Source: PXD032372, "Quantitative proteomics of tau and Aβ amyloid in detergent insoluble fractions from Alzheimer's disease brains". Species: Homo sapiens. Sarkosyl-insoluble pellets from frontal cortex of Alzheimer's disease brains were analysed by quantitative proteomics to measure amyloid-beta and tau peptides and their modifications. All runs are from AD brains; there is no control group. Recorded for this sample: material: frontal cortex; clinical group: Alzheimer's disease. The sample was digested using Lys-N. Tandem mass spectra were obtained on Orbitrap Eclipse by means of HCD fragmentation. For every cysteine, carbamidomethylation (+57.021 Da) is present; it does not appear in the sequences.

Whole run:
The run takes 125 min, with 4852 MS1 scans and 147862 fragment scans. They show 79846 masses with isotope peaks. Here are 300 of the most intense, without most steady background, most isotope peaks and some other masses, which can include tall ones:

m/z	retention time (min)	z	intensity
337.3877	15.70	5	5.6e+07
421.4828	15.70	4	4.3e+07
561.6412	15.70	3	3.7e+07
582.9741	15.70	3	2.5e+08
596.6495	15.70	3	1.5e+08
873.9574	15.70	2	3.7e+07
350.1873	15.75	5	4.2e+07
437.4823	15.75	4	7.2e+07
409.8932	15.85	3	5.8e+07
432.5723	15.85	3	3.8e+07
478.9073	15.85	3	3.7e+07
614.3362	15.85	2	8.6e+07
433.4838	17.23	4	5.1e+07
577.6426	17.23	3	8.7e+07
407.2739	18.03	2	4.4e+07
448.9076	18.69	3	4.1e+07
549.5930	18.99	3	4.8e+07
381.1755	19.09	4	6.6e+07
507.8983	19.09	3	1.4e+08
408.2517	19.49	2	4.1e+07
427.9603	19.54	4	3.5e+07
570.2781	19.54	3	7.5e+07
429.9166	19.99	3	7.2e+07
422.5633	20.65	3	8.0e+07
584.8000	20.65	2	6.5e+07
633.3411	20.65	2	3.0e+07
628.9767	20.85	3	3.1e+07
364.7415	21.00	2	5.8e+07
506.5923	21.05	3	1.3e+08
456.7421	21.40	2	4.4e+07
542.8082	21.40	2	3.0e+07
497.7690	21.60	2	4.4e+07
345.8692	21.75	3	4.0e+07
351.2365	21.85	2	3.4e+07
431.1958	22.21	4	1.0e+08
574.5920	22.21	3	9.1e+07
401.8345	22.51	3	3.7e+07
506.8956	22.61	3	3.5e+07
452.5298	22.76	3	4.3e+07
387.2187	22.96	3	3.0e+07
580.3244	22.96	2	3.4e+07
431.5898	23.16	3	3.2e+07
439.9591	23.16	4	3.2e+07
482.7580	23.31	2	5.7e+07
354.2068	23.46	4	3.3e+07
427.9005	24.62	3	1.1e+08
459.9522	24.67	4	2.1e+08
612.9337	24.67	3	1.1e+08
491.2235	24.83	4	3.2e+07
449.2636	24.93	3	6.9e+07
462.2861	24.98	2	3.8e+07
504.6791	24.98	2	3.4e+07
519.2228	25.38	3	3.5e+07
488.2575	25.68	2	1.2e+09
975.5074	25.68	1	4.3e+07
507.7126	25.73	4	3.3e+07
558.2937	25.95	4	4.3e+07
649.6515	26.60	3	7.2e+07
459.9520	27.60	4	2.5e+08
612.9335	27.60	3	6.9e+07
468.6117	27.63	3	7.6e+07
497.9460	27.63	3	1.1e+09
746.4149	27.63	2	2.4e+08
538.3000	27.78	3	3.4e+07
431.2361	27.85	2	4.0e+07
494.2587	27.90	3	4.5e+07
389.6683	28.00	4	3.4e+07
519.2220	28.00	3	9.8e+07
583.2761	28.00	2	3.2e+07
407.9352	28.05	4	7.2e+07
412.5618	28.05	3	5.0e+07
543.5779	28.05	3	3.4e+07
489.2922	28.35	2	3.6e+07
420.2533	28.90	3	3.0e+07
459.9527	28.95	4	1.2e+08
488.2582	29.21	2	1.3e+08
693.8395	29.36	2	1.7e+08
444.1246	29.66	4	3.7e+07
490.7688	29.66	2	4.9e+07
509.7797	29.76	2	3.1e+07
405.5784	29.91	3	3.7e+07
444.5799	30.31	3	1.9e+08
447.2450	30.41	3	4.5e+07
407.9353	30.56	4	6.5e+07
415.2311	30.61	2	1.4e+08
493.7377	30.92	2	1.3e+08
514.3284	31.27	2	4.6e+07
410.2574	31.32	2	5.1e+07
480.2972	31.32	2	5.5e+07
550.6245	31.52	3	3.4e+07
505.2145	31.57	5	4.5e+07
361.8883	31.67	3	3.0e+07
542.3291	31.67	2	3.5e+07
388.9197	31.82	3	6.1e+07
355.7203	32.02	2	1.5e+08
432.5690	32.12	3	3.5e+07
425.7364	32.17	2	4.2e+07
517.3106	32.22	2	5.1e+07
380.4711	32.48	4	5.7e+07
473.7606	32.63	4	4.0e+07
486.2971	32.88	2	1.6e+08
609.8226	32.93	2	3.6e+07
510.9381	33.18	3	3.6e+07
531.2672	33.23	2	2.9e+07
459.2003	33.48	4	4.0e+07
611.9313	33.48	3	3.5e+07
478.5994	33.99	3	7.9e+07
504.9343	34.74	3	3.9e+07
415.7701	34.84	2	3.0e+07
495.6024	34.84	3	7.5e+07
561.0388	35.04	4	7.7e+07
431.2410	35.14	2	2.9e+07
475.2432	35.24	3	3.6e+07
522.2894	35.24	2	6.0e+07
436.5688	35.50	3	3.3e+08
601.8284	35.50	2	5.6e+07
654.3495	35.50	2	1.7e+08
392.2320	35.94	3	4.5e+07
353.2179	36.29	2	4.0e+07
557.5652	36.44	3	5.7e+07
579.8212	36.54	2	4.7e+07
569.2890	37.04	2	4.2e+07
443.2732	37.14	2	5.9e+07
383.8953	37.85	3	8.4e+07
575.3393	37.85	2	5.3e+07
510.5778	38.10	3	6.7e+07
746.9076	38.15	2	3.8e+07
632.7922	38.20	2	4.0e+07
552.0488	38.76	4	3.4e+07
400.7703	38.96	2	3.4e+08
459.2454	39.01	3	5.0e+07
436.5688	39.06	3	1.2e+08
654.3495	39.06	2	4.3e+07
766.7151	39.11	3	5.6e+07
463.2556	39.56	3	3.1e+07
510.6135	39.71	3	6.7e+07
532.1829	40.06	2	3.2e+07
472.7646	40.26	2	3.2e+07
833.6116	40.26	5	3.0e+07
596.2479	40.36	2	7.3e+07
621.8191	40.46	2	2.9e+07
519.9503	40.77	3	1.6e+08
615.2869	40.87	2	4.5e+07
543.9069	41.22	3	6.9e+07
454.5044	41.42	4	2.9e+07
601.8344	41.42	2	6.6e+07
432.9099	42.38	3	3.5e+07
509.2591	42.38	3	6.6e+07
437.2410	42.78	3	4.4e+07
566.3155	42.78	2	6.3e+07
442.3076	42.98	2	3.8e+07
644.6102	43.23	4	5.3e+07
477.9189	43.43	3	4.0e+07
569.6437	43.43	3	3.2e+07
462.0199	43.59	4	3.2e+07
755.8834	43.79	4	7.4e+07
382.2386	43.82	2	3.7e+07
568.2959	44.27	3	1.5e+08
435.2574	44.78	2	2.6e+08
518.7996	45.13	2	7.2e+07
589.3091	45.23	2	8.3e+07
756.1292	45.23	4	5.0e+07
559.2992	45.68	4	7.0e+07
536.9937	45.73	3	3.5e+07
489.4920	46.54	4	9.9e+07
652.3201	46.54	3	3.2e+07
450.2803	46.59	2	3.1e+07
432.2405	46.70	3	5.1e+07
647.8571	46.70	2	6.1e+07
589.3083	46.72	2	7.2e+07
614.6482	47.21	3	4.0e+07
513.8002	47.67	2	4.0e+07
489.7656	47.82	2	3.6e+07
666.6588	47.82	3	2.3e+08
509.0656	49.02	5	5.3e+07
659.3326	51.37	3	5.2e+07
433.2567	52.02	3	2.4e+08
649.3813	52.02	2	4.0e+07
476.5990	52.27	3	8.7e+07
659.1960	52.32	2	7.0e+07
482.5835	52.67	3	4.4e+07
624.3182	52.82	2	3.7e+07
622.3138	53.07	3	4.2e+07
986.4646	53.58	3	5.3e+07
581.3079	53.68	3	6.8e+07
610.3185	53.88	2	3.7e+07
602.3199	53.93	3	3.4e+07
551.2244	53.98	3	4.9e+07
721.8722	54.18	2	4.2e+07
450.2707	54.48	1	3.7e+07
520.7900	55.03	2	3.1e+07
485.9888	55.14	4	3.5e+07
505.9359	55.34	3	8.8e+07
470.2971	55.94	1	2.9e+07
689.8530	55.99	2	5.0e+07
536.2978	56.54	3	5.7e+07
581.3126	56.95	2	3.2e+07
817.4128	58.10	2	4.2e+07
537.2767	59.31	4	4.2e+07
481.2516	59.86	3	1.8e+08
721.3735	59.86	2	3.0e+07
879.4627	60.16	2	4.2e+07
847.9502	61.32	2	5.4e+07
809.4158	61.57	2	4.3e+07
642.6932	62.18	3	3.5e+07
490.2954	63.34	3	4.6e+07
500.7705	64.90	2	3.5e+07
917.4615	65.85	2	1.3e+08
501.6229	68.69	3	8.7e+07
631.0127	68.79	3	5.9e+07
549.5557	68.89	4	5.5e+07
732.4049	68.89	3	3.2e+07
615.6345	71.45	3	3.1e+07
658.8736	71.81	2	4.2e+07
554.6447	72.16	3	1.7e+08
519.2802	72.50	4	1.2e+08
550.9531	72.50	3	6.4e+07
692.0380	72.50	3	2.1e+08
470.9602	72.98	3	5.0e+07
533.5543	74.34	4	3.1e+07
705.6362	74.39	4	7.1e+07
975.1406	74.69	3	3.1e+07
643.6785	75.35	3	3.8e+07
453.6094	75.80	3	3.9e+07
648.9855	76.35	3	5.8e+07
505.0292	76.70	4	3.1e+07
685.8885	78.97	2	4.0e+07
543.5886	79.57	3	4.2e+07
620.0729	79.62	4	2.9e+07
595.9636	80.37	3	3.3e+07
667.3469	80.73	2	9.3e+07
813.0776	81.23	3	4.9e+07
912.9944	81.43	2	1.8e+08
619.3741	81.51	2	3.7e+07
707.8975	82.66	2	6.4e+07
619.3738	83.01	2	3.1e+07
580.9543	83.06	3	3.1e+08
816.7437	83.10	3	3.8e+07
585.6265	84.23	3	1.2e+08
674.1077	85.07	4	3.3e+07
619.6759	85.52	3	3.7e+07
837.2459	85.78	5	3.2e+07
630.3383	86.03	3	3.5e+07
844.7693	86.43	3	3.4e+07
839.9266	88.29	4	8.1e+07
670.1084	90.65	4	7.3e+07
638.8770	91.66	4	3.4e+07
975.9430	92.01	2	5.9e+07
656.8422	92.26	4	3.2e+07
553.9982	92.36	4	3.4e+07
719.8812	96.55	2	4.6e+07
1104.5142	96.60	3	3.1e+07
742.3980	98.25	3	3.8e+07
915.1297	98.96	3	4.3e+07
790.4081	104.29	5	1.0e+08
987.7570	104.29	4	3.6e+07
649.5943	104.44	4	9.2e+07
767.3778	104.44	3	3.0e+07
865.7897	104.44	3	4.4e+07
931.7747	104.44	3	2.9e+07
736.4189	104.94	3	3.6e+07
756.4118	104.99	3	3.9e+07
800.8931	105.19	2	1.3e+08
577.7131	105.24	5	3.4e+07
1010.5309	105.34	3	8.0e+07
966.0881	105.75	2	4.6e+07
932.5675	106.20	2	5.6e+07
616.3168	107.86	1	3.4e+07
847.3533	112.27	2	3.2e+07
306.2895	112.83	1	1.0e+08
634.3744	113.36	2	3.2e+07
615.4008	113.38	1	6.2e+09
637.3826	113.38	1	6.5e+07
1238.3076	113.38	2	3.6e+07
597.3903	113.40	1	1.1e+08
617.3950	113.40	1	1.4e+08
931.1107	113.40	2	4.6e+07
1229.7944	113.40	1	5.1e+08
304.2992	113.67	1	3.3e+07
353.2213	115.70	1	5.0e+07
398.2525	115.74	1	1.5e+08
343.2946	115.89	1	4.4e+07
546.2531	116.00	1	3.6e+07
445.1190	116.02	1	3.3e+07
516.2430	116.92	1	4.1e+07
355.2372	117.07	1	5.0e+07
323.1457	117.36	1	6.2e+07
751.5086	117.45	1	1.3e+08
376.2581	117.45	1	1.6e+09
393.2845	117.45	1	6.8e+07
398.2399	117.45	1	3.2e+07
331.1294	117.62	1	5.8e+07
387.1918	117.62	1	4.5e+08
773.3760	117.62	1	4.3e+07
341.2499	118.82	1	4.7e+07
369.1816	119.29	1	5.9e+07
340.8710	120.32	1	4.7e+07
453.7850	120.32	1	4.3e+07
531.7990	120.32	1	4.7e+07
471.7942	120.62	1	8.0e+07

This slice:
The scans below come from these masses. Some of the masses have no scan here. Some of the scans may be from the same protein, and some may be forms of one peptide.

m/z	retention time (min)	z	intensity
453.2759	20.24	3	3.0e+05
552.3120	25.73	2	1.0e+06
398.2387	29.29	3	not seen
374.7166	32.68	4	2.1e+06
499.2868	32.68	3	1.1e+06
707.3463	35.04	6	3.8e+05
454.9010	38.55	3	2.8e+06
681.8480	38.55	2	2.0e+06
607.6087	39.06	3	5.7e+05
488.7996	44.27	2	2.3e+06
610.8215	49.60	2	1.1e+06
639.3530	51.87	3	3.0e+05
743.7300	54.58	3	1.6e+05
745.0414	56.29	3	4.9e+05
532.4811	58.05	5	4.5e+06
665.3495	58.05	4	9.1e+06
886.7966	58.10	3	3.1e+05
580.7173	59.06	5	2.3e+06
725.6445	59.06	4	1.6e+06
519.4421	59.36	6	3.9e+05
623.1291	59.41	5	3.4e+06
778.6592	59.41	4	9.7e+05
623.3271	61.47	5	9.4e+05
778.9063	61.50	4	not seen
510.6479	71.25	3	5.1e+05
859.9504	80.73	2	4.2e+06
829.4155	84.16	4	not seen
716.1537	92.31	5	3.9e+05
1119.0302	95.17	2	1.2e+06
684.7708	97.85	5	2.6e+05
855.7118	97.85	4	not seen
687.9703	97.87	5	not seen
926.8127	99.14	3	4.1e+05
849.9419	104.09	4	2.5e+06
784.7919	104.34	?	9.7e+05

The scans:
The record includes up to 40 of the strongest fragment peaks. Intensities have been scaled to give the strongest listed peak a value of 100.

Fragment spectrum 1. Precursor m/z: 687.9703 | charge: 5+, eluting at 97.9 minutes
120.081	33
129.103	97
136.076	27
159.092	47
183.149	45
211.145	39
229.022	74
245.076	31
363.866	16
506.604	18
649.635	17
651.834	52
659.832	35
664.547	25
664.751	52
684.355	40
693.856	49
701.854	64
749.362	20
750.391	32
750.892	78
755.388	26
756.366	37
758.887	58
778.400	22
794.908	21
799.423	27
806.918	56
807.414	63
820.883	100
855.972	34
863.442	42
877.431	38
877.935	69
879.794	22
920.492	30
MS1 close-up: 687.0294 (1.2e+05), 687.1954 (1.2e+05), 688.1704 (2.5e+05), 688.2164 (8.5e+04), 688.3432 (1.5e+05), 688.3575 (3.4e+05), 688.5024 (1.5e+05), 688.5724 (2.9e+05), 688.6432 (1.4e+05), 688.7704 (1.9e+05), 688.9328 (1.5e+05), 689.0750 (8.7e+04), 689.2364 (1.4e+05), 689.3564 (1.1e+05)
Marked peaks: 651.834 -> y11^2+, 750.892 -> y13^2+ +PT, 855.972 -> y15^2+ +PL, 701.854 -> b12^2+, 750.391 -> b13^2+ +P, 806.918 -> b14^2+ +I, 693.856 -> y12-NH3^2+, 684.355 -> precursor-H2O^5+, 807.414 -> b14^2+ 13C
Possible identities:
1. KLTQDSRM[Oxidation]ESPIPILPLPTPDAETEKLIRM - 60%

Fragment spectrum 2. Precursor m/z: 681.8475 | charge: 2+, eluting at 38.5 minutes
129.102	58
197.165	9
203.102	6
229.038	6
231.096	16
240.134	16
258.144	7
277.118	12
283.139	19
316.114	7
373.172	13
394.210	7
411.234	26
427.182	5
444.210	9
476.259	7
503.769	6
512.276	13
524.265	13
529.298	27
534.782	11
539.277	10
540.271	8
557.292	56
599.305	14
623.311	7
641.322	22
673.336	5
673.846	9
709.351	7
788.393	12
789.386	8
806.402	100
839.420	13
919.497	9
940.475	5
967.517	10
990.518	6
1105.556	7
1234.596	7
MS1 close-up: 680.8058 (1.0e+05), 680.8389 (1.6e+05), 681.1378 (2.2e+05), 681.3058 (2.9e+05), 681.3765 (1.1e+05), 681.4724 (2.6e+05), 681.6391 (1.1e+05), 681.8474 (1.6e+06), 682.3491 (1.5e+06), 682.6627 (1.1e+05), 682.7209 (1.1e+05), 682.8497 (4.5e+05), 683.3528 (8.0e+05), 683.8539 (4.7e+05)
Marked peaks: 524.265 -> y4, 709.351 -> y6 +GQ, 806.402 -> y7 +P, 919.497 -> y8 +L, 990.518 -> y9 +A, 1105.556 -> y10 +D, 1234.596 -> y11 +E, 258.144 -> b2 +KE, 373.172 -> b3 +D, 444.210 -> b4 +A, 557.292 -> b5 +L, 839.420 -> b8 +PGQ, 967.517 -> b9 +K, 534.782 -> b10^2+ +T, 599.305 -> b11^2+ +E, 277.118 -> y2-H2O, 788.393 -> y7-H2O, 789.386 -> y7-NH3, 240.134 -> b2-H2O, 427.182 -> b4-NH3, 539.277 -> b5-H2O, 540.271 -> b5-NH3, 529.298 -> a5, 673.336 -> precursor-NH3^2+, 203.102 -> TE-CO internal, 231.096 -> TE internal, 283.139 -> PGQ internal, 316.114 -> EDA internal, 411.234 -> PGQK internal, 641.322 -> PGQKTE internal
Possible identities:
1. KEDALPGQKTEF - 99%

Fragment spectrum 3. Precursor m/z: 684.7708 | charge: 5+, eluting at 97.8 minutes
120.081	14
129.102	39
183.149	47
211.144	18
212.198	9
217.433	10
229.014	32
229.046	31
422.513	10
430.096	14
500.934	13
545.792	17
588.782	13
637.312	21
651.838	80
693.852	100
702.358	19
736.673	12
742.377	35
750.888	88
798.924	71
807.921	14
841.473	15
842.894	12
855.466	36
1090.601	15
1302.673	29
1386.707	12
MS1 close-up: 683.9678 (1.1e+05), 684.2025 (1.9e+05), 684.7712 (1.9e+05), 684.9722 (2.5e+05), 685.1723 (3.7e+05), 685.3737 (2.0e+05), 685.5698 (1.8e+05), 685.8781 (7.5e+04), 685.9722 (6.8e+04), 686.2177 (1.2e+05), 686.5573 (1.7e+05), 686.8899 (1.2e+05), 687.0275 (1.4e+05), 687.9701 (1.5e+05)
Marked peaks: 1090.601 -> y9, 545.792 -> y9^2+, 1302.673 -> y11 +PD, 651.838 -> y11^2+, 702.358 -> y12^2+ +T, 750.888 -> y13^2+ +P, 500.934 -> y13^3+, 588.782 -> b10^2+, 637.312 -> b11^2+ +P, 1386.707 -> b12 +I, 693.852 -> b12^2+, 742.377 -> b13^2+ +P, 798.924 -> b14^2+ +I, 855.466 -> b15^2+ +L, 183.149 -> PI-CO internal, 211.144 -> PI internal
Possible identities:
1. KLTQDSRMESPIPILPLPTPDAETEKLIRM - 90%

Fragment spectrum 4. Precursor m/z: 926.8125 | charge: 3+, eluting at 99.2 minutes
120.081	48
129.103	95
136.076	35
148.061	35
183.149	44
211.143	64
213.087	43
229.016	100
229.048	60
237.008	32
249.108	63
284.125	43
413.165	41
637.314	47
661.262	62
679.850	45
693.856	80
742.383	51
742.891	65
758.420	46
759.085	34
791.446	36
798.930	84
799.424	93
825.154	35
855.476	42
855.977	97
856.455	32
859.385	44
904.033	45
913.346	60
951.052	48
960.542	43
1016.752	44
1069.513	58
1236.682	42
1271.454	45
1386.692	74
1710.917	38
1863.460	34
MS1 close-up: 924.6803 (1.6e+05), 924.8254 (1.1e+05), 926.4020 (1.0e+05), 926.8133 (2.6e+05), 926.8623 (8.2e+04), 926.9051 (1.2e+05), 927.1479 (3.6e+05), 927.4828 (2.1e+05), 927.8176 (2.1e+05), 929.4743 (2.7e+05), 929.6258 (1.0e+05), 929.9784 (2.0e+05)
Against scan 3, this peptide measures about 641.40 Da lighter. The peaks in common include scan 3's b11^2+, b12, b12^2+, b13^2+, b14^2+ and b15^2+. Shifted by that mass: that scan's y11 to 661.262 (y6 here).
Marked peaks: 148.061 -> y1 +E, 249.108 -> y2 +T, 661.262 -> y6, 1069.513 -> y10, 637.314 -> b11^2+, 1386.692 -> b12 +I, 693.856 -> b12^2+, 742.383 -> b13^2+ +P, 798.930 -> b14^2+ +I, 855.476 -> b15^2+ +L, 960.542 -> b17^2+ +PL, 284.125 -> PDA internal, 413.165 -> PDAE internal, 742.891 -> b13^2+ 13C, 799.424 -> b14^2+ 13C
Possible identities:
1. KLTQDSRMESPIPILPLPTPDAETE - 90%

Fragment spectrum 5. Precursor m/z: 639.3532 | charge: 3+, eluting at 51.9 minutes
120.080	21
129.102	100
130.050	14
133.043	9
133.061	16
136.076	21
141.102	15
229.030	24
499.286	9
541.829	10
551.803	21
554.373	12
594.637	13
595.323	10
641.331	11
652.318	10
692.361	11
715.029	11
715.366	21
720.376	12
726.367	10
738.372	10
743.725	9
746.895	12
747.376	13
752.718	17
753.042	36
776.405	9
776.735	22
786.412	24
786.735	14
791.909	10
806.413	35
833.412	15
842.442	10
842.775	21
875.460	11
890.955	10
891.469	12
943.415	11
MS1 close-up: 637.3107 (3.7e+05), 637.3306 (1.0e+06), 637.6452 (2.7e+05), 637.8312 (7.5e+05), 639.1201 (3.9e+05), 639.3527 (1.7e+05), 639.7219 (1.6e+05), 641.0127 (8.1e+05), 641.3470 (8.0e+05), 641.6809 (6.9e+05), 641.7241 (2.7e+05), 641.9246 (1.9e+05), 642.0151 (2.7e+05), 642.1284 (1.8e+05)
Marked peaks: 652.318 -> y5, 806.413 -> y7 +PG, 554.373 -> b6, 499.286 -> b10^2+, 120.080 -> immonium F
Possible identities:
1. KGGVVLKEDALPGQKTEF - 60%

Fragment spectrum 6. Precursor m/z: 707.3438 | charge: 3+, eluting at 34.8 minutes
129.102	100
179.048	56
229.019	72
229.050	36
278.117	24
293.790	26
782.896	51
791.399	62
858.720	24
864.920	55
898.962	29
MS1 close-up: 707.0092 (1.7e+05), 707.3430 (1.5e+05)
Marked peaks: 179.048 -> y1 +C, 278.117 -> y2 +V, 791.399 -> b15^2+, 864.920 -> b16^2+ +M[Oxidation], 782.896 -> b15-NH3^2+
Possible identities:
1. KAVKSSEHINEGETAM[Oxidation]LVC at M+1 - 60%

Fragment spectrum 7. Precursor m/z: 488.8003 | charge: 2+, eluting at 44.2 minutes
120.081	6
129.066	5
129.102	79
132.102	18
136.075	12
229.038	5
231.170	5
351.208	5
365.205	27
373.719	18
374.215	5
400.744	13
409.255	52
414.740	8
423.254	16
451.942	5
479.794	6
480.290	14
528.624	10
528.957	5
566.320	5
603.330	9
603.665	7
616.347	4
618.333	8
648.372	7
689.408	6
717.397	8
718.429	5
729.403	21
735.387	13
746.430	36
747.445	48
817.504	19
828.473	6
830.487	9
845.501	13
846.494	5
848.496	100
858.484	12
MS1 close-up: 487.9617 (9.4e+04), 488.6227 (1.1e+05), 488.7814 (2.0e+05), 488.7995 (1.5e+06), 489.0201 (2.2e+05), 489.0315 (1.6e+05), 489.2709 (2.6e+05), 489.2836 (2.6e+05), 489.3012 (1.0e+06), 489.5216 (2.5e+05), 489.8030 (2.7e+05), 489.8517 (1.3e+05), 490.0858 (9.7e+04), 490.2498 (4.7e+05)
Marked peaks: 132.102 -> y1 +L, 231.170 -> y2 +V, 648.372 -> y5 +RFN, 747.445 -> y6 +V, 848.496 -> y7 +T, 746.430 -> b6, 373.719 -> b6^2+, 845.501 -> b7 +V, 423.254 -> b7^2+, 830.487 -> y7-H2O, 729.403 -> b6-NH3, 365.205 -> b6-NH3^2+, 828.473 -> b7-NH3, 414.740 -> b7-NH3^2+, 718.429 -> a6, 817.504 -> a7, 479.794 -> precursor-H2O^2+, 480.290 -> precursor-NH3^2+, 120.081 -> immonium F
Possible identities:
1. KTVRFNVL - 99%

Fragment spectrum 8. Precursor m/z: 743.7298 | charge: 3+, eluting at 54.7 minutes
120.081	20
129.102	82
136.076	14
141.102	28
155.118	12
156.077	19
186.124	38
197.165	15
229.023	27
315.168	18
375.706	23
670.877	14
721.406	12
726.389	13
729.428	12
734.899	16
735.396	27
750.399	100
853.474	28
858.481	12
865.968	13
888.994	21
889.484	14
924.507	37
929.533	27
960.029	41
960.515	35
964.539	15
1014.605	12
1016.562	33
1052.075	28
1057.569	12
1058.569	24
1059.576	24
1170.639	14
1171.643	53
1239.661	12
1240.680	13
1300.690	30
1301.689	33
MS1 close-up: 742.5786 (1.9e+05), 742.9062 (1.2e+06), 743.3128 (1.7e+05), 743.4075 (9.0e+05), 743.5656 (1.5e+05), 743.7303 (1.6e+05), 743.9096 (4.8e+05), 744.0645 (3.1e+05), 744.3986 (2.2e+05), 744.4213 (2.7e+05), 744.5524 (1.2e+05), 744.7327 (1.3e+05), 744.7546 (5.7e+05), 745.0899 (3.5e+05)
Marked peaks: 750.399 -> y6, 375.706 -> y6^2+, 964.539 -> y8 +TL, 1239.661 -> y11 +GFA, 120.081 -> immonium F, 136.076 -> immonium Y
Possible identities:
1. KDIDKQYVGFATLPNQVHR - 60%

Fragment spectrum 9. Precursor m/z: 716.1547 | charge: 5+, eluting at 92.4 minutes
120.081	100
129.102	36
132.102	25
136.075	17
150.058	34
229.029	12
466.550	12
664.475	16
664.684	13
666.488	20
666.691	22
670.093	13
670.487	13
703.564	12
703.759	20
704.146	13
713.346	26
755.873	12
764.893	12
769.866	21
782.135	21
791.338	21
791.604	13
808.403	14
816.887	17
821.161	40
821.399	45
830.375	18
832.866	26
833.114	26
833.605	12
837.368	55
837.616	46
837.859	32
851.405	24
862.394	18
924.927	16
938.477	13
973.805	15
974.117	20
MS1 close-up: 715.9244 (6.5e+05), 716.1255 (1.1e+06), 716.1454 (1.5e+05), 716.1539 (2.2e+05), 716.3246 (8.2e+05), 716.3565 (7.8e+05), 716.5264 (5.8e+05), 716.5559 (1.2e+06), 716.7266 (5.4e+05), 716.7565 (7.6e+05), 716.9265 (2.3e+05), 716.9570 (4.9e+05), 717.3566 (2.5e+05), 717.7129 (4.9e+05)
Marked peaks: 150.058 -> y1 +M, 764.893 -> y14^2+, 808.403 -> y15^2+ +S, 938.477 -> y17^2+ +FI, 713.346 -> b6, 769.866 -> b12^2+, 851.405 -> b13^2+ +Y, 924.927 -> b14^2+ +F, 755.873 -> y14-H2O^2+, 120.081 -> immonium F, 136.075 -> immonium Y
Possible identities:
1. KNIQDNRVHCCLYFISPFGHGLRPVDVGFM - 60%

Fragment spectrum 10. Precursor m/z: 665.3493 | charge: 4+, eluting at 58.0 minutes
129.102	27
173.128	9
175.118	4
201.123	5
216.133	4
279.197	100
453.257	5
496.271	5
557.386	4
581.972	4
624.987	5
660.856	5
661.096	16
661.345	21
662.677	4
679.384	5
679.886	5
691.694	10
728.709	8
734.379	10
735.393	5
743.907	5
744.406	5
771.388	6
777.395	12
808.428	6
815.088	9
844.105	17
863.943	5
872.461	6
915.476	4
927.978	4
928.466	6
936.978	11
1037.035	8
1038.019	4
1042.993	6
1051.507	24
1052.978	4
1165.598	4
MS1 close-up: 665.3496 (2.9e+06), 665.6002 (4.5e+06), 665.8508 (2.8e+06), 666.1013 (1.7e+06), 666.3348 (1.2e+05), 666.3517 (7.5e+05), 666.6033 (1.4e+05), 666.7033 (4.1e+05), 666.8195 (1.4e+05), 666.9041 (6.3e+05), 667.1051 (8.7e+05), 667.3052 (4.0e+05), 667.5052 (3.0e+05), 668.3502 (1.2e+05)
Marked peaks: 175.118 -> y1 +R, 557.386 -> y4 +LRI, 279.197 -> y4^2+, 679.384 -> y12^2+, 453.257 -> y12^3+, 743.907 -> y13^2+ +E, 496.271 -> y13^3+, 808.428 -> y14^2+ +E, 872.461 -> y15^2+ +Q, 581.972 -> y15^3+, 936.978 -> y16^2+ +E, 624.987 -> y16^3+, 662.677 -> y17^3+ +I, 1037.035 -> y18^2+ +S, 691.694 -> y18^3+, 734.379 -> y19^3+ +Q, 1165.598 -> y20^2+ +E, 777.395 -> y20^3+, 815.088 -> y21^3+ +I, 844.105 -> y22^3+ +S, 216.133 -> b2 +KS, 915.476 -> b8, 1051.507 -> b19^2+, 735.393 -> y13-NH3^2+, 863.943 -> y15-NH3^2+, 927.978 -> y16-H2O^2+, 928.466 -> y16-NH3^2+, 1042.993 -> b19-NH3^2+, 661.096 -> precursor-NH3^4+, 173.128 -> SI-CO internal, 201.123 -> SI internal, 661.345 -> precursor-NH3^4+ 13C, 679.886 -> y12^2+ 13C, 744.406 -> y13^2+ 13C
Possible identities:
1. KSIEQSIEQEEGLNRSSADLRIR - 99%

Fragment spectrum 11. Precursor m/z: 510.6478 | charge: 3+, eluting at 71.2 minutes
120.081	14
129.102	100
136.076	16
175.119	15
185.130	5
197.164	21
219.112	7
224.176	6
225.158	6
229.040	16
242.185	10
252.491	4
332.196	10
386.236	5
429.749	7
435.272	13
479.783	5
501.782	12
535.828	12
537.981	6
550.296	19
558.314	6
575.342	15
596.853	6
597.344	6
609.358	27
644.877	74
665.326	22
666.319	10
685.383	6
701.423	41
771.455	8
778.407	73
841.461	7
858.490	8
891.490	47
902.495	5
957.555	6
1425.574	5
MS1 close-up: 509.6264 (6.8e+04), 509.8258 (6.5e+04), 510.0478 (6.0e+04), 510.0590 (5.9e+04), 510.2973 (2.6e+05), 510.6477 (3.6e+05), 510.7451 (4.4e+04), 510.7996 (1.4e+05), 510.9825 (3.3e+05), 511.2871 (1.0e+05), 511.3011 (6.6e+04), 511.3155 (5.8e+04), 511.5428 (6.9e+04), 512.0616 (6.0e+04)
Marked peaks: 175.119 -> y1 +R, 575.342 -> y4 +PFR, 771.455 -> y6 +PV, 386.236 -> y6^2+, 858.490 -> y7 +S, 429.749 -> y7^2+, 957.555 -> y8 +V, 535.828 -> y9^2+ +L, 609.358 -> y10^2+ +F, 644.877 -> y11^2+ +A, 701.423 -> y12^2+ +L, 242.185 -> b2 +KL, 558.314 -> y4-NH3, 841.461 -> y7-NH3, 224.176 -> b2-H2O, 225.158 -> b2-NH3, 332.196 -> LAF internal, 597.344 -> PVPFR internal, 120.081 -> immonium F
Possible identities:
1. KLAFLVSPVPFRR - 99%

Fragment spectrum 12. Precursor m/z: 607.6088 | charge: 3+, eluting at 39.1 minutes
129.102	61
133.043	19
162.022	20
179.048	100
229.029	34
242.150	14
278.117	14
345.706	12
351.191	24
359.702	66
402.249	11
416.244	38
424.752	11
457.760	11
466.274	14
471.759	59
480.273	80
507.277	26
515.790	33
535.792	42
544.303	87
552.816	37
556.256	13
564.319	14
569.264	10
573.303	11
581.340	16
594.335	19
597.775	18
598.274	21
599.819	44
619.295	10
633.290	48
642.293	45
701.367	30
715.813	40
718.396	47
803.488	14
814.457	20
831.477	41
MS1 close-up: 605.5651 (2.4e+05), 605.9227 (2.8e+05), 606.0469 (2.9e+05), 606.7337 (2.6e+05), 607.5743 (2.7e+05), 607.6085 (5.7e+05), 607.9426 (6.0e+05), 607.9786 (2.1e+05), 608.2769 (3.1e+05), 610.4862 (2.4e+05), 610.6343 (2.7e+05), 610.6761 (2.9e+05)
Marked peaks: 179.048 -> y1 +C, 278.117 -> y2 +V, 569.264 -> b5, 556.256 -> b10^2+, 642.293 -> b12^2+ +TA, 715.813 -> b13^2+ +M[Oxidation], 597.775 -> b11-H2O^2+, 633.290 -> b12-H2O^2+, 133.043 -> immonium C(cam), 598.274 -> b11-H2O^2+ 13C
Possible identities:
1. KSSEHINEGETAM[Oxidation]LVC - 90%

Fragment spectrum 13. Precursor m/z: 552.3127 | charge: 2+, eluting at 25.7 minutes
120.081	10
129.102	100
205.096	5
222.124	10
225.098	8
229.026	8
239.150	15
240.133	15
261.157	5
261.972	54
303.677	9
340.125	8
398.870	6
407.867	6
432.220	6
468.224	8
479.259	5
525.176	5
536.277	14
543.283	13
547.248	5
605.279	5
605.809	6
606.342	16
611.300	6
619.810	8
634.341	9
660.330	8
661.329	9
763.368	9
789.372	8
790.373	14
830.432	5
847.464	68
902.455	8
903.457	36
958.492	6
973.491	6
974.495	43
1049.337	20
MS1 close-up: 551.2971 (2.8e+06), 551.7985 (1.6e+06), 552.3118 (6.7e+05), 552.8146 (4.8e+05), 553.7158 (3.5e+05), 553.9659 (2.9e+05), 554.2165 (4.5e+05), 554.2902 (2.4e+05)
Marked peaks: 261.157 -> y2 +NK, 536.277 -> y4 +FQ, 847.464 -> y7 +PTI, 479.259 -> b8^2+, 129.102 -> y1-H2O, 830.432 -> y7-NH3, 958.492 -> y8-NH3, 239.150 -> b2-H2O, 240.133 -> b2-NH3, 120.081 -> immonium F
Possible identities:
1. KQPTIFQNK - 99%

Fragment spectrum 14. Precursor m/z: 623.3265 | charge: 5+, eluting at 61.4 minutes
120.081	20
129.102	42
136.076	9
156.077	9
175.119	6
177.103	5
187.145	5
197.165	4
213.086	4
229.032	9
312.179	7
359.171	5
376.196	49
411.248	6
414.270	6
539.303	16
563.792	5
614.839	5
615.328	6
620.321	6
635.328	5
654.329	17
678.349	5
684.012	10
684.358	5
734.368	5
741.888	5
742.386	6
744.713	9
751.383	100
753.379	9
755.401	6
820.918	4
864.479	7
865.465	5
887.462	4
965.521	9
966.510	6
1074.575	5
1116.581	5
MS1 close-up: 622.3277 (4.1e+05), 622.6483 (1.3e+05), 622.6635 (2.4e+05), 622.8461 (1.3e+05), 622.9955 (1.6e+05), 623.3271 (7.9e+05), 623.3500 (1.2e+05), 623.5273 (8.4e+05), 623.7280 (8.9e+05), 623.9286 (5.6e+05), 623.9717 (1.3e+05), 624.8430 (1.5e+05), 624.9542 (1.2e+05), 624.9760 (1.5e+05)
Marked peaks: 175.119 -> y1 +R, 312.179 -> y2 +H, 411.248 -> y3 +V, 539.303 -> y4 +Q, 654.329 -> y5 +N[Deamidated], 751.383 -> y6 +P, 376.196 -> y6^2+, 864.479 -> y7 +L, 965.521 -> y8 +T, 414.270 -> b4, 755.401 -> b7 +PED, 563.792 -> b10^2+ +KQD, 620.321 -> b11^2+ +I, 741.888 -> b13^2+ +DK, 887.462 -> b15^2+ +QY, 734.368 -> y6-NH3, 865.465 -> b8-H2O, 1116.581 -> b20-NH3^2+, 213.086 -> PN[Deamidated] internal, 120.081 -> immonium F, 136.076 -> immonium Y, 742.386 -> b13^2+ 13C
Possible identities:
1. KLATPEDKQDIDKQYVGFATLPN[Deamidated]QVHR - 95%

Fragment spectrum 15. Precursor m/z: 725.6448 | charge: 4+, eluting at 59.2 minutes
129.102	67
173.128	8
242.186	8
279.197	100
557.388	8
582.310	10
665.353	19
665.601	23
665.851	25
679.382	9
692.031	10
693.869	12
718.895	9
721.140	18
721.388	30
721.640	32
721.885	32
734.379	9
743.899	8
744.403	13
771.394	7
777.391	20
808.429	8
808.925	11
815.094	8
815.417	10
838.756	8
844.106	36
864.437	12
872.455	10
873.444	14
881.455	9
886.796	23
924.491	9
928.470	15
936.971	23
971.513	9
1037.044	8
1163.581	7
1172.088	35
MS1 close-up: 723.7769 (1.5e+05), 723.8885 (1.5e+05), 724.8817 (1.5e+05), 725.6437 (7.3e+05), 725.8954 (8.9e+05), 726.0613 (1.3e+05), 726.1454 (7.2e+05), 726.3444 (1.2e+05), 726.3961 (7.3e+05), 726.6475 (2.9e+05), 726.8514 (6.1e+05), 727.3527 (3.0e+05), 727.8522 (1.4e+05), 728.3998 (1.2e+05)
Compared with scan 10, this peptide measures about 241.18 Da heavier. Shared peaks include that scan's y14^2+, y15^2+, y16^2+, y18^2+, y19^3+, y20^3+, y21^3+ and y22^3+. Moved by the same mass, divided by the ion's charge: scan 10's b19^2+ to 1172.088 (b21^2+ here).
Marked peaks: 557.388 -> y4, 279.197 -> y4^2+, 679.382 -> y12^2+, 743.899 -> y13^2+ +E, 808.429 -> y14^2+ +E, 872.455 -> y15^2+ +Q, 936.971 -> y16^2+ +E, 1037.044 -> y18^2+ +SI, 734.379 -> y19^3+ +Q, 777.391 -> y20^3+ +E, 815.094 -> y21^3+ +I, 844.106 -> y22^3+ +S, 886.796 -> y23^3+ +K, 665.353 -> y23^4+, 924.491 -> y24^3+ +L, 242.186 -> b2 +KL, 1172.088 -> b21^2+, 928.470 -> y16-NH3^2+, 1163.581 -> b21-NH3^2+, 721.140 -> precursor-H2O^4+, 721.388 -> precursor-NH3^4+, 665.601 -> y23^4+ 13C, 665.851 -> y23^4+ 13C2, 721.640 -> precursor-NH3^4+ 13C, 721.885 -> precursor-NH3^4+ 13C2, 744.403 -> y13^2+ 13C, 808.925 -> y14^2+ 13C
Possible identities:
1. KLKSIEQSIEQEEGLNRSSADLRIR - 99%

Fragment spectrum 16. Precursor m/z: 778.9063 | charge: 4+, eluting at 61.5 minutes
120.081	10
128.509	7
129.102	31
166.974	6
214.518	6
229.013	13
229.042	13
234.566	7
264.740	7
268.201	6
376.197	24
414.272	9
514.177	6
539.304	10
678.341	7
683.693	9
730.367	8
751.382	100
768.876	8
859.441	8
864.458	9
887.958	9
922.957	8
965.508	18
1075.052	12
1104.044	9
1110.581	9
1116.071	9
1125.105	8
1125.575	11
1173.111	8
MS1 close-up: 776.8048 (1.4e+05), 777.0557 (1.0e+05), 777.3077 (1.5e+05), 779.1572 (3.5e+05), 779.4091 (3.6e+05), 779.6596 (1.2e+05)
Same neutral mass as scan 14, in a different charge state and at about the same time. Recurring here: that scan's b4, y4, y6, y6^2+ and y8.
Marked peaks: 539.304 -> y4, 751.382 -> y6 +PN[Deamidated], 376.197 -> y6^2+, 864.458 -> y7 +L, 965.508 -> y8 +T, 414.272 -> b4, 1116.071 -> b20-H2O^2+, 1173.111 -> b21-NH3^2+, 120.081 -> immonium F
Possible identities:
1. KLATPEDKQDIDKQYVGFATLPN[Deamidated]QVHR - 55%

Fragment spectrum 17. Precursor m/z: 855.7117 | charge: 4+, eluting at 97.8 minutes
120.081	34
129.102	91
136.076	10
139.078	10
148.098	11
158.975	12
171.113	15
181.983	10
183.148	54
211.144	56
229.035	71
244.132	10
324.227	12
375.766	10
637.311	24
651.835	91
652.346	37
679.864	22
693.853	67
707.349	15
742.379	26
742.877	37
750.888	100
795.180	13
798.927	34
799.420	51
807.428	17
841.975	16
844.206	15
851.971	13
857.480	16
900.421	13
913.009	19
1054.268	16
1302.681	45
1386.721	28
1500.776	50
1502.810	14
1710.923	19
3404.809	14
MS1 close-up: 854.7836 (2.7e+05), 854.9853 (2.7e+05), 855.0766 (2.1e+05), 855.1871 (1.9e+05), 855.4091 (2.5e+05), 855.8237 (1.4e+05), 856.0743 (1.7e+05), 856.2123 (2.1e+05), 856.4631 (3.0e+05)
Same neutral mass as scan 3, in a different charge state and at about the same time. The peaks in common include scan 3's b11^2+, b12, b12^2+, b13^2+, b14^2+, y11, y11^2+ and y13^2+.
Marked peaks: 1302.681 -> y11, 651.835 -> y11^2+, 1500.776 -> y13 +PT, 750.888 -> y13^2+, 807.428 -> y14^2+ +L, 1710.923 -> y15 +P, 637.311 -> b11^2+, 1386.721 -> b12 +I, 693.853 -> b12^2+, 742.379 -> b13^2+ +P, 798.927 -> b14^2+ +I, 183.148 -> PI-CO internal, 211.144 -> PI internal, 324.227 -> IPI internal, 742.877 -> b13^2+ 13C
Possible identities:
1. KLTQDSRMESPIPILPLPTPDAETEKLIRM - 90%

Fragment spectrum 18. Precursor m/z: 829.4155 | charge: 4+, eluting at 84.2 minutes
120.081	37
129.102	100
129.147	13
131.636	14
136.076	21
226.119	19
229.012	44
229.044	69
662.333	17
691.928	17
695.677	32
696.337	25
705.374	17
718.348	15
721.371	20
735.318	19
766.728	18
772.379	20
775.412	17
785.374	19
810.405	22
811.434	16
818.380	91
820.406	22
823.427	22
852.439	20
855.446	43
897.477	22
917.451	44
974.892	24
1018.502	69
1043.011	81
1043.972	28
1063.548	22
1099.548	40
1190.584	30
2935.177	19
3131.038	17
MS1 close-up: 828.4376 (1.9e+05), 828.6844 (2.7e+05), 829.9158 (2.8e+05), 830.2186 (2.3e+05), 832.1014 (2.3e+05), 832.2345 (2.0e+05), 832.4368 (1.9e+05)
Marked peaks: 818.380 -> y7, 917.451 -> y8 +V, 1018.502 -> y9 +T, 897.477 -> b8, 1043.011 -> b18^2+, 695.677 -> b18^3+, 1099.548 -> b19^2+ +I, 226.119 -> b2-NH3, 1190.584 -> b21-H2O^2+, 120.081 -> immonium F
Possible identities:
1. KNMSVHLSPCFRDVQIGDIVTVGECRPLS - 60%

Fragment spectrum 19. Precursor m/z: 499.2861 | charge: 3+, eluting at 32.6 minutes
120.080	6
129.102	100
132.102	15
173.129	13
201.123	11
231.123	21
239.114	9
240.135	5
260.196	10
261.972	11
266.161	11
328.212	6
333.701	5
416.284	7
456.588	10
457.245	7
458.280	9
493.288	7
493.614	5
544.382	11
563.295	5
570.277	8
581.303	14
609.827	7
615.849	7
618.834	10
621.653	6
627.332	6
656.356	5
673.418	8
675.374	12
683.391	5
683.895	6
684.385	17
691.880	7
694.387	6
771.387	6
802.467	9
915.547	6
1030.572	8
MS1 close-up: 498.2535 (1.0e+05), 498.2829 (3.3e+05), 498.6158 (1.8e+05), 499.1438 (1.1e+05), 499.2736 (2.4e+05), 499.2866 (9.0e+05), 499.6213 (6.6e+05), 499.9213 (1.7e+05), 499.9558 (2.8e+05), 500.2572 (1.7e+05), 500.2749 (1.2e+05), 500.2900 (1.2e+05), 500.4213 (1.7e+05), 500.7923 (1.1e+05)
Marked peaks: 132.102 -> y1 +L, 260.196 -> y2 +K, 416.284 -> y4 +GV, 544.382 -> y5 +K, 673.418 -> y6 +E, 802.467 -> y7 +E, 915.547 -> y8 +I, 458.280 -> y8^2+, 1030.572 -> y9 +D, 615.849 -> y11^2+ +TV, 684.385 -> y12^2+ +H, 456.588 -> y12^3+, 266.161 -> b2 +KH, 581.303 -> b5 +TVD, 694.387 -> b6 +I, 618.834 -> b11^2+, 328.212 -> y6-H2O^2+, 675.374 -> y12-H2O^2+, 563.295 -> b5-H2O, 609.827 -> b11-H2O^2+, 493.288 -> precursor-H2O^3+, 493.614 -> precursor-NH3^3+, 173.129 -> TV-CO internal, 201.123 -> TV internal, 239.114 -> HT internal
Possible identities:
1. KHTVDIEEKGVKL - 99%

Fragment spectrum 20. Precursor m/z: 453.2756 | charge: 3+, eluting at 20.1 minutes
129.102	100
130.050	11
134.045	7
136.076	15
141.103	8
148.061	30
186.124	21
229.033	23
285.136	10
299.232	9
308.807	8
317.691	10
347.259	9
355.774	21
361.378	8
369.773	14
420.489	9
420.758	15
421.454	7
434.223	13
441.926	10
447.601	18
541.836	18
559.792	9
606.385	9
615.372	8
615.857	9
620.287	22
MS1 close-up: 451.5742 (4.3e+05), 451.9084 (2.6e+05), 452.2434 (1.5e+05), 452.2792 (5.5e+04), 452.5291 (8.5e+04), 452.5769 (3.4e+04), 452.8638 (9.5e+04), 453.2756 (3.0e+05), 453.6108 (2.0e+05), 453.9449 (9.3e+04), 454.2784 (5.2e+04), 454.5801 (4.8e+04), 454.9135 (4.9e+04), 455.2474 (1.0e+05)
Marked peaks: 148.061 -> y1 +E, 434.223 -> y4 +TGK, 620.287 -> y6 +GE, 615.372 -> y11^2+, 129.102 -> b2^2+ +KK, 369.773 -> b6^2+, 541.836 -> b10^2+, 130.050 -> y1-H2O, 447.601 -> precursor-NH3^3+, 186.124 -> GK internal
Possible identities:
1. KKRVLLGETGKE - 99%

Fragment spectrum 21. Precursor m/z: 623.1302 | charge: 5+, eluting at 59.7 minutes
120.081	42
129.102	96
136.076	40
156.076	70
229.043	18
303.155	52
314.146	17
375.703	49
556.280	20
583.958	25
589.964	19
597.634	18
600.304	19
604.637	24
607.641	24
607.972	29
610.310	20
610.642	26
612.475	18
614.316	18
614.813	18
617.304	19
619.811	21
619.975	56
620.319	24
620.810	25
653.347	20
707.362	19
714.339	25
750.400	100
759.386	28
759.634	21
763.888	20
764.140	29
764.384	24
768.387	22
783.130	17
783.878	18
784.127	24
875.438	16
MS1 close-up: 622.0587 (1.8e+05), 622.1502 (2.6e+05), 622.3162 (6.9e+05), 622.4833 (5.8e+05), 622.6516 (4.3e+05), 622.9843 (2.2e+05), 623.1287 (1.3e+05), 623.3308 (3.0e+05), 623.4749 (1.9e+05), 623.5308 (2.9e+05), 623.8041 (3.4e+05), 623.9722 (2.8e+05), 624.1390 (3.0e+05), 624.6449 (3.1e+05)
Against scan 14, the neutral mass is about 0.98 Da lighter. Shifted by that mass, divided by the ion's charge: scan 14's y5 to 653.347, y6 to 750.400, y6^2+ to 375.703.
Marked peaks: 653.347 -> y5, 750.400 -> y6 +P, 375.703 -> y6^2+, 120.081 -> immonium F, 136.076 -> immonium Y
Possible identities:
1. KLATPEDKQDIDKQYVGFATLPNQVHR - 60%

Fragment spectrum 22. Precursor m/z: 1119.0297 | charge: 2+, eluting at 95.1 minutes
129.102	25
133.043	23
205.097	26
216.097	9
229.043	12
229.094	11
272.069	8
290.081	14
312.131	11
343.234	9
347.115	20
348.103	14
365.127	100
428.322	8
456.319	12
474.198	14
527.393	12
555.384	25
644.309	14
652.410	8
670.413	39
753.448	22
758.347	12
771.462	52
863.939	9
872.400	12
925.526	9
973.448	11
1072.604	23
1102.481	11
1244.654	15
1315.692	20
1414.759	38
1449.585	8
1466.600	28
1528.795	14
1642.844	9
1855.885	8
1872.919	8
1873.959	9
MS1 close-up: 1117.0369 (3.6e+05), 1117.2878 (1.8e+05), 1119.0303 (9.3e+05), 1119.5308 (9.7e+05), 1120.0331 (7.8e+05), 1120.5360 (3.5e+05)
Marked peaks: 205.097 -> y1 +W, 365.127 -> y2 +C, 1466.600 -> y13, 343.234 -> b3 +KLT, 456.319 -> b4 +I, 555.384 -> b5 +V, 670.413 -> b6 +D, 771.462 -> b7 +T, 925.526 -> b9 +PG, 1072.604 -> b10 +F, 1244.654 -> b12 +GD, 1315.692 -> b13 +A, 1414.759 -> b14 +V, 1528.795 -> b15 +N, 1642.844 -> b16 +N, 1872.919 -> b18 +TE, 347.115 -> y2-H2O, 1449.585 -> y13-NH3, 652.410 -> b6-H2O, 753.448 -> b7-H2O, 863.939 -> b17-NH3^2+, 428.322 -> a4, 527.393 -> a5, 216.097 -> NT internal, 229.094 -> NN internal, 272.069 -> EC-H2O internal, 290.081 -> EC internal, 474.198 -> PGFGD internal, 133.043 -> immonium C(cam)
Possible identities:
1. KLTIVDTPGFGDAVNNTECW - 99%

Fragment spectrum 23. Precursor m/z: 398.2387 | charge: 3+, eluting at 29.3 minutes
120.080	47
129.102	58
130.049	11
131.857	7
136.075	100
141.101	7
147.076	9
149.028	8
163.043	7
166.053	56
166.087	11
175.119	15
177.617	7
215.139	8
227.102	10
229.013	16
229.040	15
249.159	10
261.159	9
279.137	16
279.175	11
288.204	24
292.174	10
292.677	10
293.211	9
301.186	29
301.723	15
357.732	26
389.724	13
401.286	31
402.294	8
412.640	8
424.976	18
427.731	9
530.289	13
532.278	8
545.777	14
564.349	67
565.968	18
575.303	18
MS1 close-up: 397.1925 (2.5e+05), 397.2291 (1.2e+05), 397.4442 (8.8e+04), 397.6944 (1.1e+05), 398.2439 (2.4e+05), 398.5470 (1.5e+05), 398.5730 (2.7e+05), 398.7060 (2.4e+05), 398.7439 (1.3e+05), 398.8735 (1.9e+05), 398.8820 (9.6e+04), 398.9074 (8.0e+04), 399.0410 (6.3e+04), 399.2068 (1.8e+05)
Marked peaks: 175.119 -> y1 +R, 288.204 -> y2 +L, 401.286 -> y3 +I, 564.349 -> y4 +Y, 129.102 -> b2^2+ +KK, 530.289 -> b5 +GDT, 136.075 -> immonium Y
Possible identities:
1. KKGDTVYILR - 99%

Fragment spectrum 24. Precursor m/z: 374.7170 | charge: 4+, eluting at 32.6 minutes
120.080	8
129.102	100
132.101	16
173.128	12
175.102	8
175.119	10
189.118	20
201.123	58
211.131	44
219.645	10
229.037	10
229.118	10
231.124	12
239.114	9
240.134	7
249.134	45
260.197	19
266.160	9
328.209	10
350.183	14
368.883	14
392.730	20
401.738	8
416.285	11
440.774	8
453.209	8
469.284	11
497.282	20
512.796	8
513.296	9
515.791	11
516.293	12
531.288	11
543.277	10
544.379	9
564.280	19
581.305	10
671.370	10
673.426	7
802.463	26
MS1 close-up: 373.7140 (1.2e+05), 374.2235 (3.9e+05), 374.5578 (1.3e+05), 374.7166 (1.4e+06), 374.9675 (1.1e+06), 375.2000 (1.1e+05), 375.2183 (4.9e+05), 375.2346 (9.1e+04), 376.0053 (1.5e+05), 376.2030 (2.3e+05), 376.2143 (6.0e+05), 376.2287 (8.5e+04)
Same neutral mass as scan 19, in a different charge state and at about the same time. The peaks in common include that scan's b2, b5, y1, y2, y4, y5, y6 and y7.
Marked peaks: 132.101 -> y1 +L, 260.197 -> y2 +K, 416.285 -> y4 +GV, 544.379 -> y5 +K, 673.426 -> y6 +E, 802.463 -> y7 +E, 401.738 -> y7^2+, 515.791 -> y9^2+ +DI, 266.160 -> b2 +KH, 581.305 -> b5 +TVD, 328.209 -> y6-H2O^2+, 392.730 -> y7-H2O^2+, 249.134 -> b2-NH3, 350.183 -> b3-NH3, 175.102 -> b3-H2O^2+, 564.280 -> b5-NH3, 453.209 -> HTVD internal, 516.293 -> y9^2+ 13C
Possible identities:
1. KHTVDIEEKGVKL - 99%

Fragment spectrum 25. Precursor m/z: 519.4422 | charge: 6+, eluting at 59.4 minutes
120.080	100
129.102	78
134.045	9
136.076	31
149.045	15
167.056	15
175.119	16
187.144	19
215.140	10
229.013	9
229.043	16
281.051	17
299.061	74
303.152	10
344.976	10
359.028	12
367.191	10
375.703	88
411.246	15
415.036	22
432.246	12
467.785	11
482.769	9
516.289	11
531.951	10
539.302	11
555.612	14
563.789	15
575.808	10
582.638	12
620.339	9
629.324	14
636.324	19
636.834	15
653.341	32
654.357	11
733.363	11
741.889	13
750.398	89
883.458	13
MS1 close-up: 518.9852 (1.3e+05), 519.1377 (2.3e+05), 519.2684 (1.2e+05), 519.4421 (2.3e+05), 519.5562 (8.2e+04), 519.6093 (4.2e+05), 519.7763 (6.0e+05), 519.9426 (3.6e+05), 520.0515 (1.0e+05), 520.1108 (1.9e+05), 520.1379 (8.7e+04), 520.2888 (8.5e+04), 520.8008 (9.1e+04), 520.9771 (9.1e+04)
Relative to scan 14, the neutral mass is about 0.99 Da lighter. Shared peaks include that scan's b10^2+, b13^2+, y1, y3 and y4. Moved by the same mass, divided by the ion's charge: scan 14's y5 to 653.341, y6 to 750.398, y6^2+ to 375.703.
Marked peaks: 175.119 -> y1 +R, 411.246 -> y3 +VH, 539.302 -> y4 +Q, 653.341 -> y5 +N, 750.398 -> y6 +P, 375.703 -> y6^2+, 432.246 -> y7^2+ +L, 482.769 -> y8^2+ +T, 563.789 -> b10^2+, 620.339 -> b11^2+ +I, 741.889 -> b13^2+ +DK, 636.324 -> y5-NH3, 733.363 -> y6-NH3, 367.191 -> y6-NH3^2+, 187.144 -> TL-CO internal, 215.140 -> TL internal, 120.080 -> immonium F, 136.076 -> immonium Y
Possible identities:
1. KLATPEDKQDIDKQYVGFATLPNQVHR - 90%

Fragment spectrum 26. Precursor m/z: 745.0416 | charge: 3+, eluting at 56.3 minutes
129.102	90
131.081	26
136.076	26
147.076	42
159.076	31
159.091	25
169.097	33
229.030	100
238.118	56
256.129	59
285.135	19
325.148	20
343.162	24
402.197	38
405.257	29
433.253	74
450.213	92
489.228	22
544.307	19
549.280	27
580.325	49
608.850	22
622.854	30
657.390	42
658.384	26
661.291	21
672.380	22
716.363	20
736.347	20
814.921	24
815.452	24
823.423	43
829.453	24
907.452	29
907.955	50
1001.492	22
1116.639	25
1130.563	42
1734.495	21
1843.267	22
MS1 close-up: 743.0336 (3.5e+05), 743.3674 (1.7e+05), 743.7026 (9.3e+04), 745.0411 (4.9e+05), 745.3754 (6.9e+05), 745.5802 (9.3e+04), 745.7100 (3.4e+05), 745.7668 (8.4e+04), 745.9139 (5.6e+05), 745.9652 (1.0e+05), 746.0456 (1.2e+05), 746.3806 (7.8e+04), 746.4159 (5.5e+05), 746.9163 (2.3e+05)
Marked peaks: 147.076 -> y2 +AG, 402.197 -> y5 +PAS, 489.228 -> y6 +S, 544.307 -> b5, 657.390 -> b6 +I, 815.452 -> b8 +SA, 1130.563 -> b11 +GEE, 736.347 -> y15-H2O^2+, 907.452 -> b17-H2O^2+, 907.955 -> b17-NH3^2+, 238.118 -> SPA-H2O internal, 256.129 -> SPA internal, 343.162 -> SPAS internal, 159.091 -> immonium W
Possible identities:
1. KLSSQISAGEEKWNSVSPASAG - 90%

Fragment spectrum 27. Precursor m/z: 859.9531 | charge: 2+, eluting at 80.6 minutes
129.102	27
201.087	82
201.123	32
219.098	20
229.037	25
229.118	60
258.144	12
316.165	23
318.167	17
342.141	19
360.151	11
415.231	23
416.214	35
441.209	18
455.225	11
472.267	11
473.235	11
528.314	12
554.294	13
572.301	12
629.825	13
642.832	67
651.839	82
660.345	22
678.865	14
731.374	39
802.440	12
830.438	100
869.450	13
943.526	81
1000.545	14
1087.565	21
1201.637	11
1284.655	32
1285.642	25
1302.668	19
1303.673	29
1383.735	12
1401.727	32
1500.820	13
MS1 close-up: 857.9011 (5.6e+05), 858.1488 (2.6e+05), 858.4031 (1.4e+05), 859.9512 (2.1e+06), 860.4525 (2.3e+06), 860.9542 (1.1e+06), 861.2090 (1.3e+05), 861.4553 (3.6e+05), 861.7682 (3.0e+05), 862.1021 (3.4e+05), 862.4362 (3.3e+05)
Marked peaks: 219.098 -> y2 +EA, 318.167 -> y3 +V, 258.144 -> b2 +KE, 416.214 -> b4 +SA, 660.345 -> b6 +PF, 731.374 -> b7 +A, 830.438 -> b8 +V, 943.526 -> b9 +I, 472.267 -> b9^2+, 1000.545 -> b10 +G, 1201.637 -> b12 +SN, 1302.668 -> b13 +T, 651.839 -> b13^2+, 1401.727 -> b14 +V, 1500.820 -> b15 +V, 201.087 -> y2-H2O, 1284.655 -> b13-H2O, 1285.642 -> b13-NH3, 642.832 -> b13-H2O^2+, 1383.735 -> b14-H2O, 201.123 -> TV internal, 229.118 -> VE internal, 316.165 -> APF internal, 360.151 -> GSNT internal, 415.231 -> PFAV internal, 1303.673 -> b13 13C
Possible identities:
1. KESAPFAVIGSNTVVEA - 99%

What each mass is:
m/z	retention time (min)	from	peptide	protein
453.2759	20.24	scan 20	KKRVLLGETGKE	RPS11
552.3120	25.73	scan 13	KQPTIFQNK	RPS11
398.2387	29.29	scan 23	KKGDTVYILR	SORBS2
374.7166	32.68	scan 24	KHTVDIEEKGVKL	SEPTIN5
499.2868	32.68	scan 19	KHTVDIEEKGVKL	SEPTIN5
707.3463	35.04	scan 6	KAVKSSEHINEGETAM[Oxidation]LVC at M+1 (uncertain)	BSG, if the peptide is right
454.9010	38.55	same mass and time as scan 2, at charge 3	KEDALPGQKTEF	BSG
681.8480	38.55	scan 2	KEDALPGQKTEF	BSG
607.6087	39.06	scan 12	KSSEHINEGETAM[Oxidation]LVC	BSG
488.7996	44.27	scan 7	KTVRFNVL	RPS11
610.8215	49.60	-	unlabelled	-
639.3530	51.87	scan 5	KGGVVLKEDALPGQKTEF (uncertain)	BSG, if the peptide is right
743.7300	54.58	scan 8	KDIDKQYVGFATLPNQVHR (uncertain)	a variant or close relative of SEPTIN5, if the peptide is right
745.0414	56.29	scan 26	KLSSQISAGEEKWNSVSPASAG	MTDH
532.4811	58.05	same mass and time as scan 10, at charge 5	KSIEQSIEQEEGLNRSSADLRIR	STX1A
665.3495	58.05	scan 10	KSIEQSIEQEEGLNRSSADLRIR	STX1A
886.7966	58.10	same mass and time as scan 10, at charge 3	KSIEQSIEQEEGLNRSSADLRIR	STX1A
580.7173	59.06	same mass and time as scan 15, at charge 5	KLKSIEQSIEQEEGLNRSSADLRIR	STX1A
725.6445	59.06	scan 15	KLKSIEQSIEQEEGLNRSSADLRIR	STX1A
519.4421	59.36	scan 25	KLATPEDKQDIDKQYVGFATLPNQVHR	SEPTIN5
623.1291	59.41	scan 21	KLATPEDKQDIDKQYVGFATLPNQVHR (uncertain)	SEPTIN5, if the peptide is right
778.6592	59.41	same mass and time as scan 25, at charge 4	KLATPEDKQDIDKQYVGFATLPNQVHR	SEPTIN5
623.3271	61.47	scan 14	KLATPEDKQDIDKQYVGFATLPN[Deamidated]QVHR	SEPTIN5
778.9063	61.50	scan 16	KLATPEDKQDIDKQYVGFATLPN[Deamidated]QVHR (uncertain)	SEPTIN5, if the peptide is right
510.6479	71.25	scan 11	KLAFLVSPVPFRR	SORBS2
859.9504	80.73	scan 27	KESAPFAVIGSNTVVEA	SEPTIN5
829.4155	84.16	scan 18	KNMSVHLSPCFRDVQIGDIVTVGECRPLS (uncertain)	RPS11, if the peptide is right
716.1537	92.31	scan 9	KNIQDNRVHCCLYFISPFGHGLRPVDVGFM (uncertain)	SEPTIN5, if the peptide is right
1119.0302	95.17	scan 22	KLTIVDTPGFGDAVNNTECW	SEPTIN5
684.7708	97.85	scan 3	KLTQDSRMESPIPILPLPTPDAETEKLIRM	SEPTIN5
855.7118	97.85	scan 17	KLTQDSRMESPIPILPLPTPDAETEKLIRM	SEPTIN5
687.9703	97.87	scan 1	KLTQDSRM[Oxidation]ESPIPILPLPTPDAETEKLIRM (uncertain)	SEPTIN5, if the peptide is right
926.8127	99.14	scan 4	KLTQDSRMESPIPILPLPTPDAETE	SEPTIN5
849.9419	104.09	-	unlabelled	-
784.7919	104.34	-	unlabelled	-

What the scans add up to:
- Scans 2 and 12: 2 peptides of Basigin (BSG, P35613). These scans cover residues 179-190 and 227-242 of its 385 residues. Scans 5 and 6 may belong here too.
- Scans 3, 4, 14, 17, 19, 22, 24, 25 and 27: 6 peptides of Septin-5 (SEPTIN5, Q99719). These scans cover residues 10-36, 90-122, 239-255 and 318-347 of its 369 residues. Scans 1, 8, 9, 16 and 21 may belong here too.
- Scans 7, 13 and 20: 3 peptides of Small ribosomal subunit protein uS17 (RPS11, P62280). These scans cover residues 12-31 and 136-143 of its 158 residues. Scan 18 may belong here too.
- Scans 10 and 15: 2 peptides of Syntaxin-1A (STX1A, Q16623). These scans cover residues 92-116 of its 288 residues.
- Scans 11 and 23: 2 peptides of Sorbin and SH3 domain-containing protein 2 (SORBS2, O94875). These scans cover residues 696-708 and 885-894 of its 1100 residues.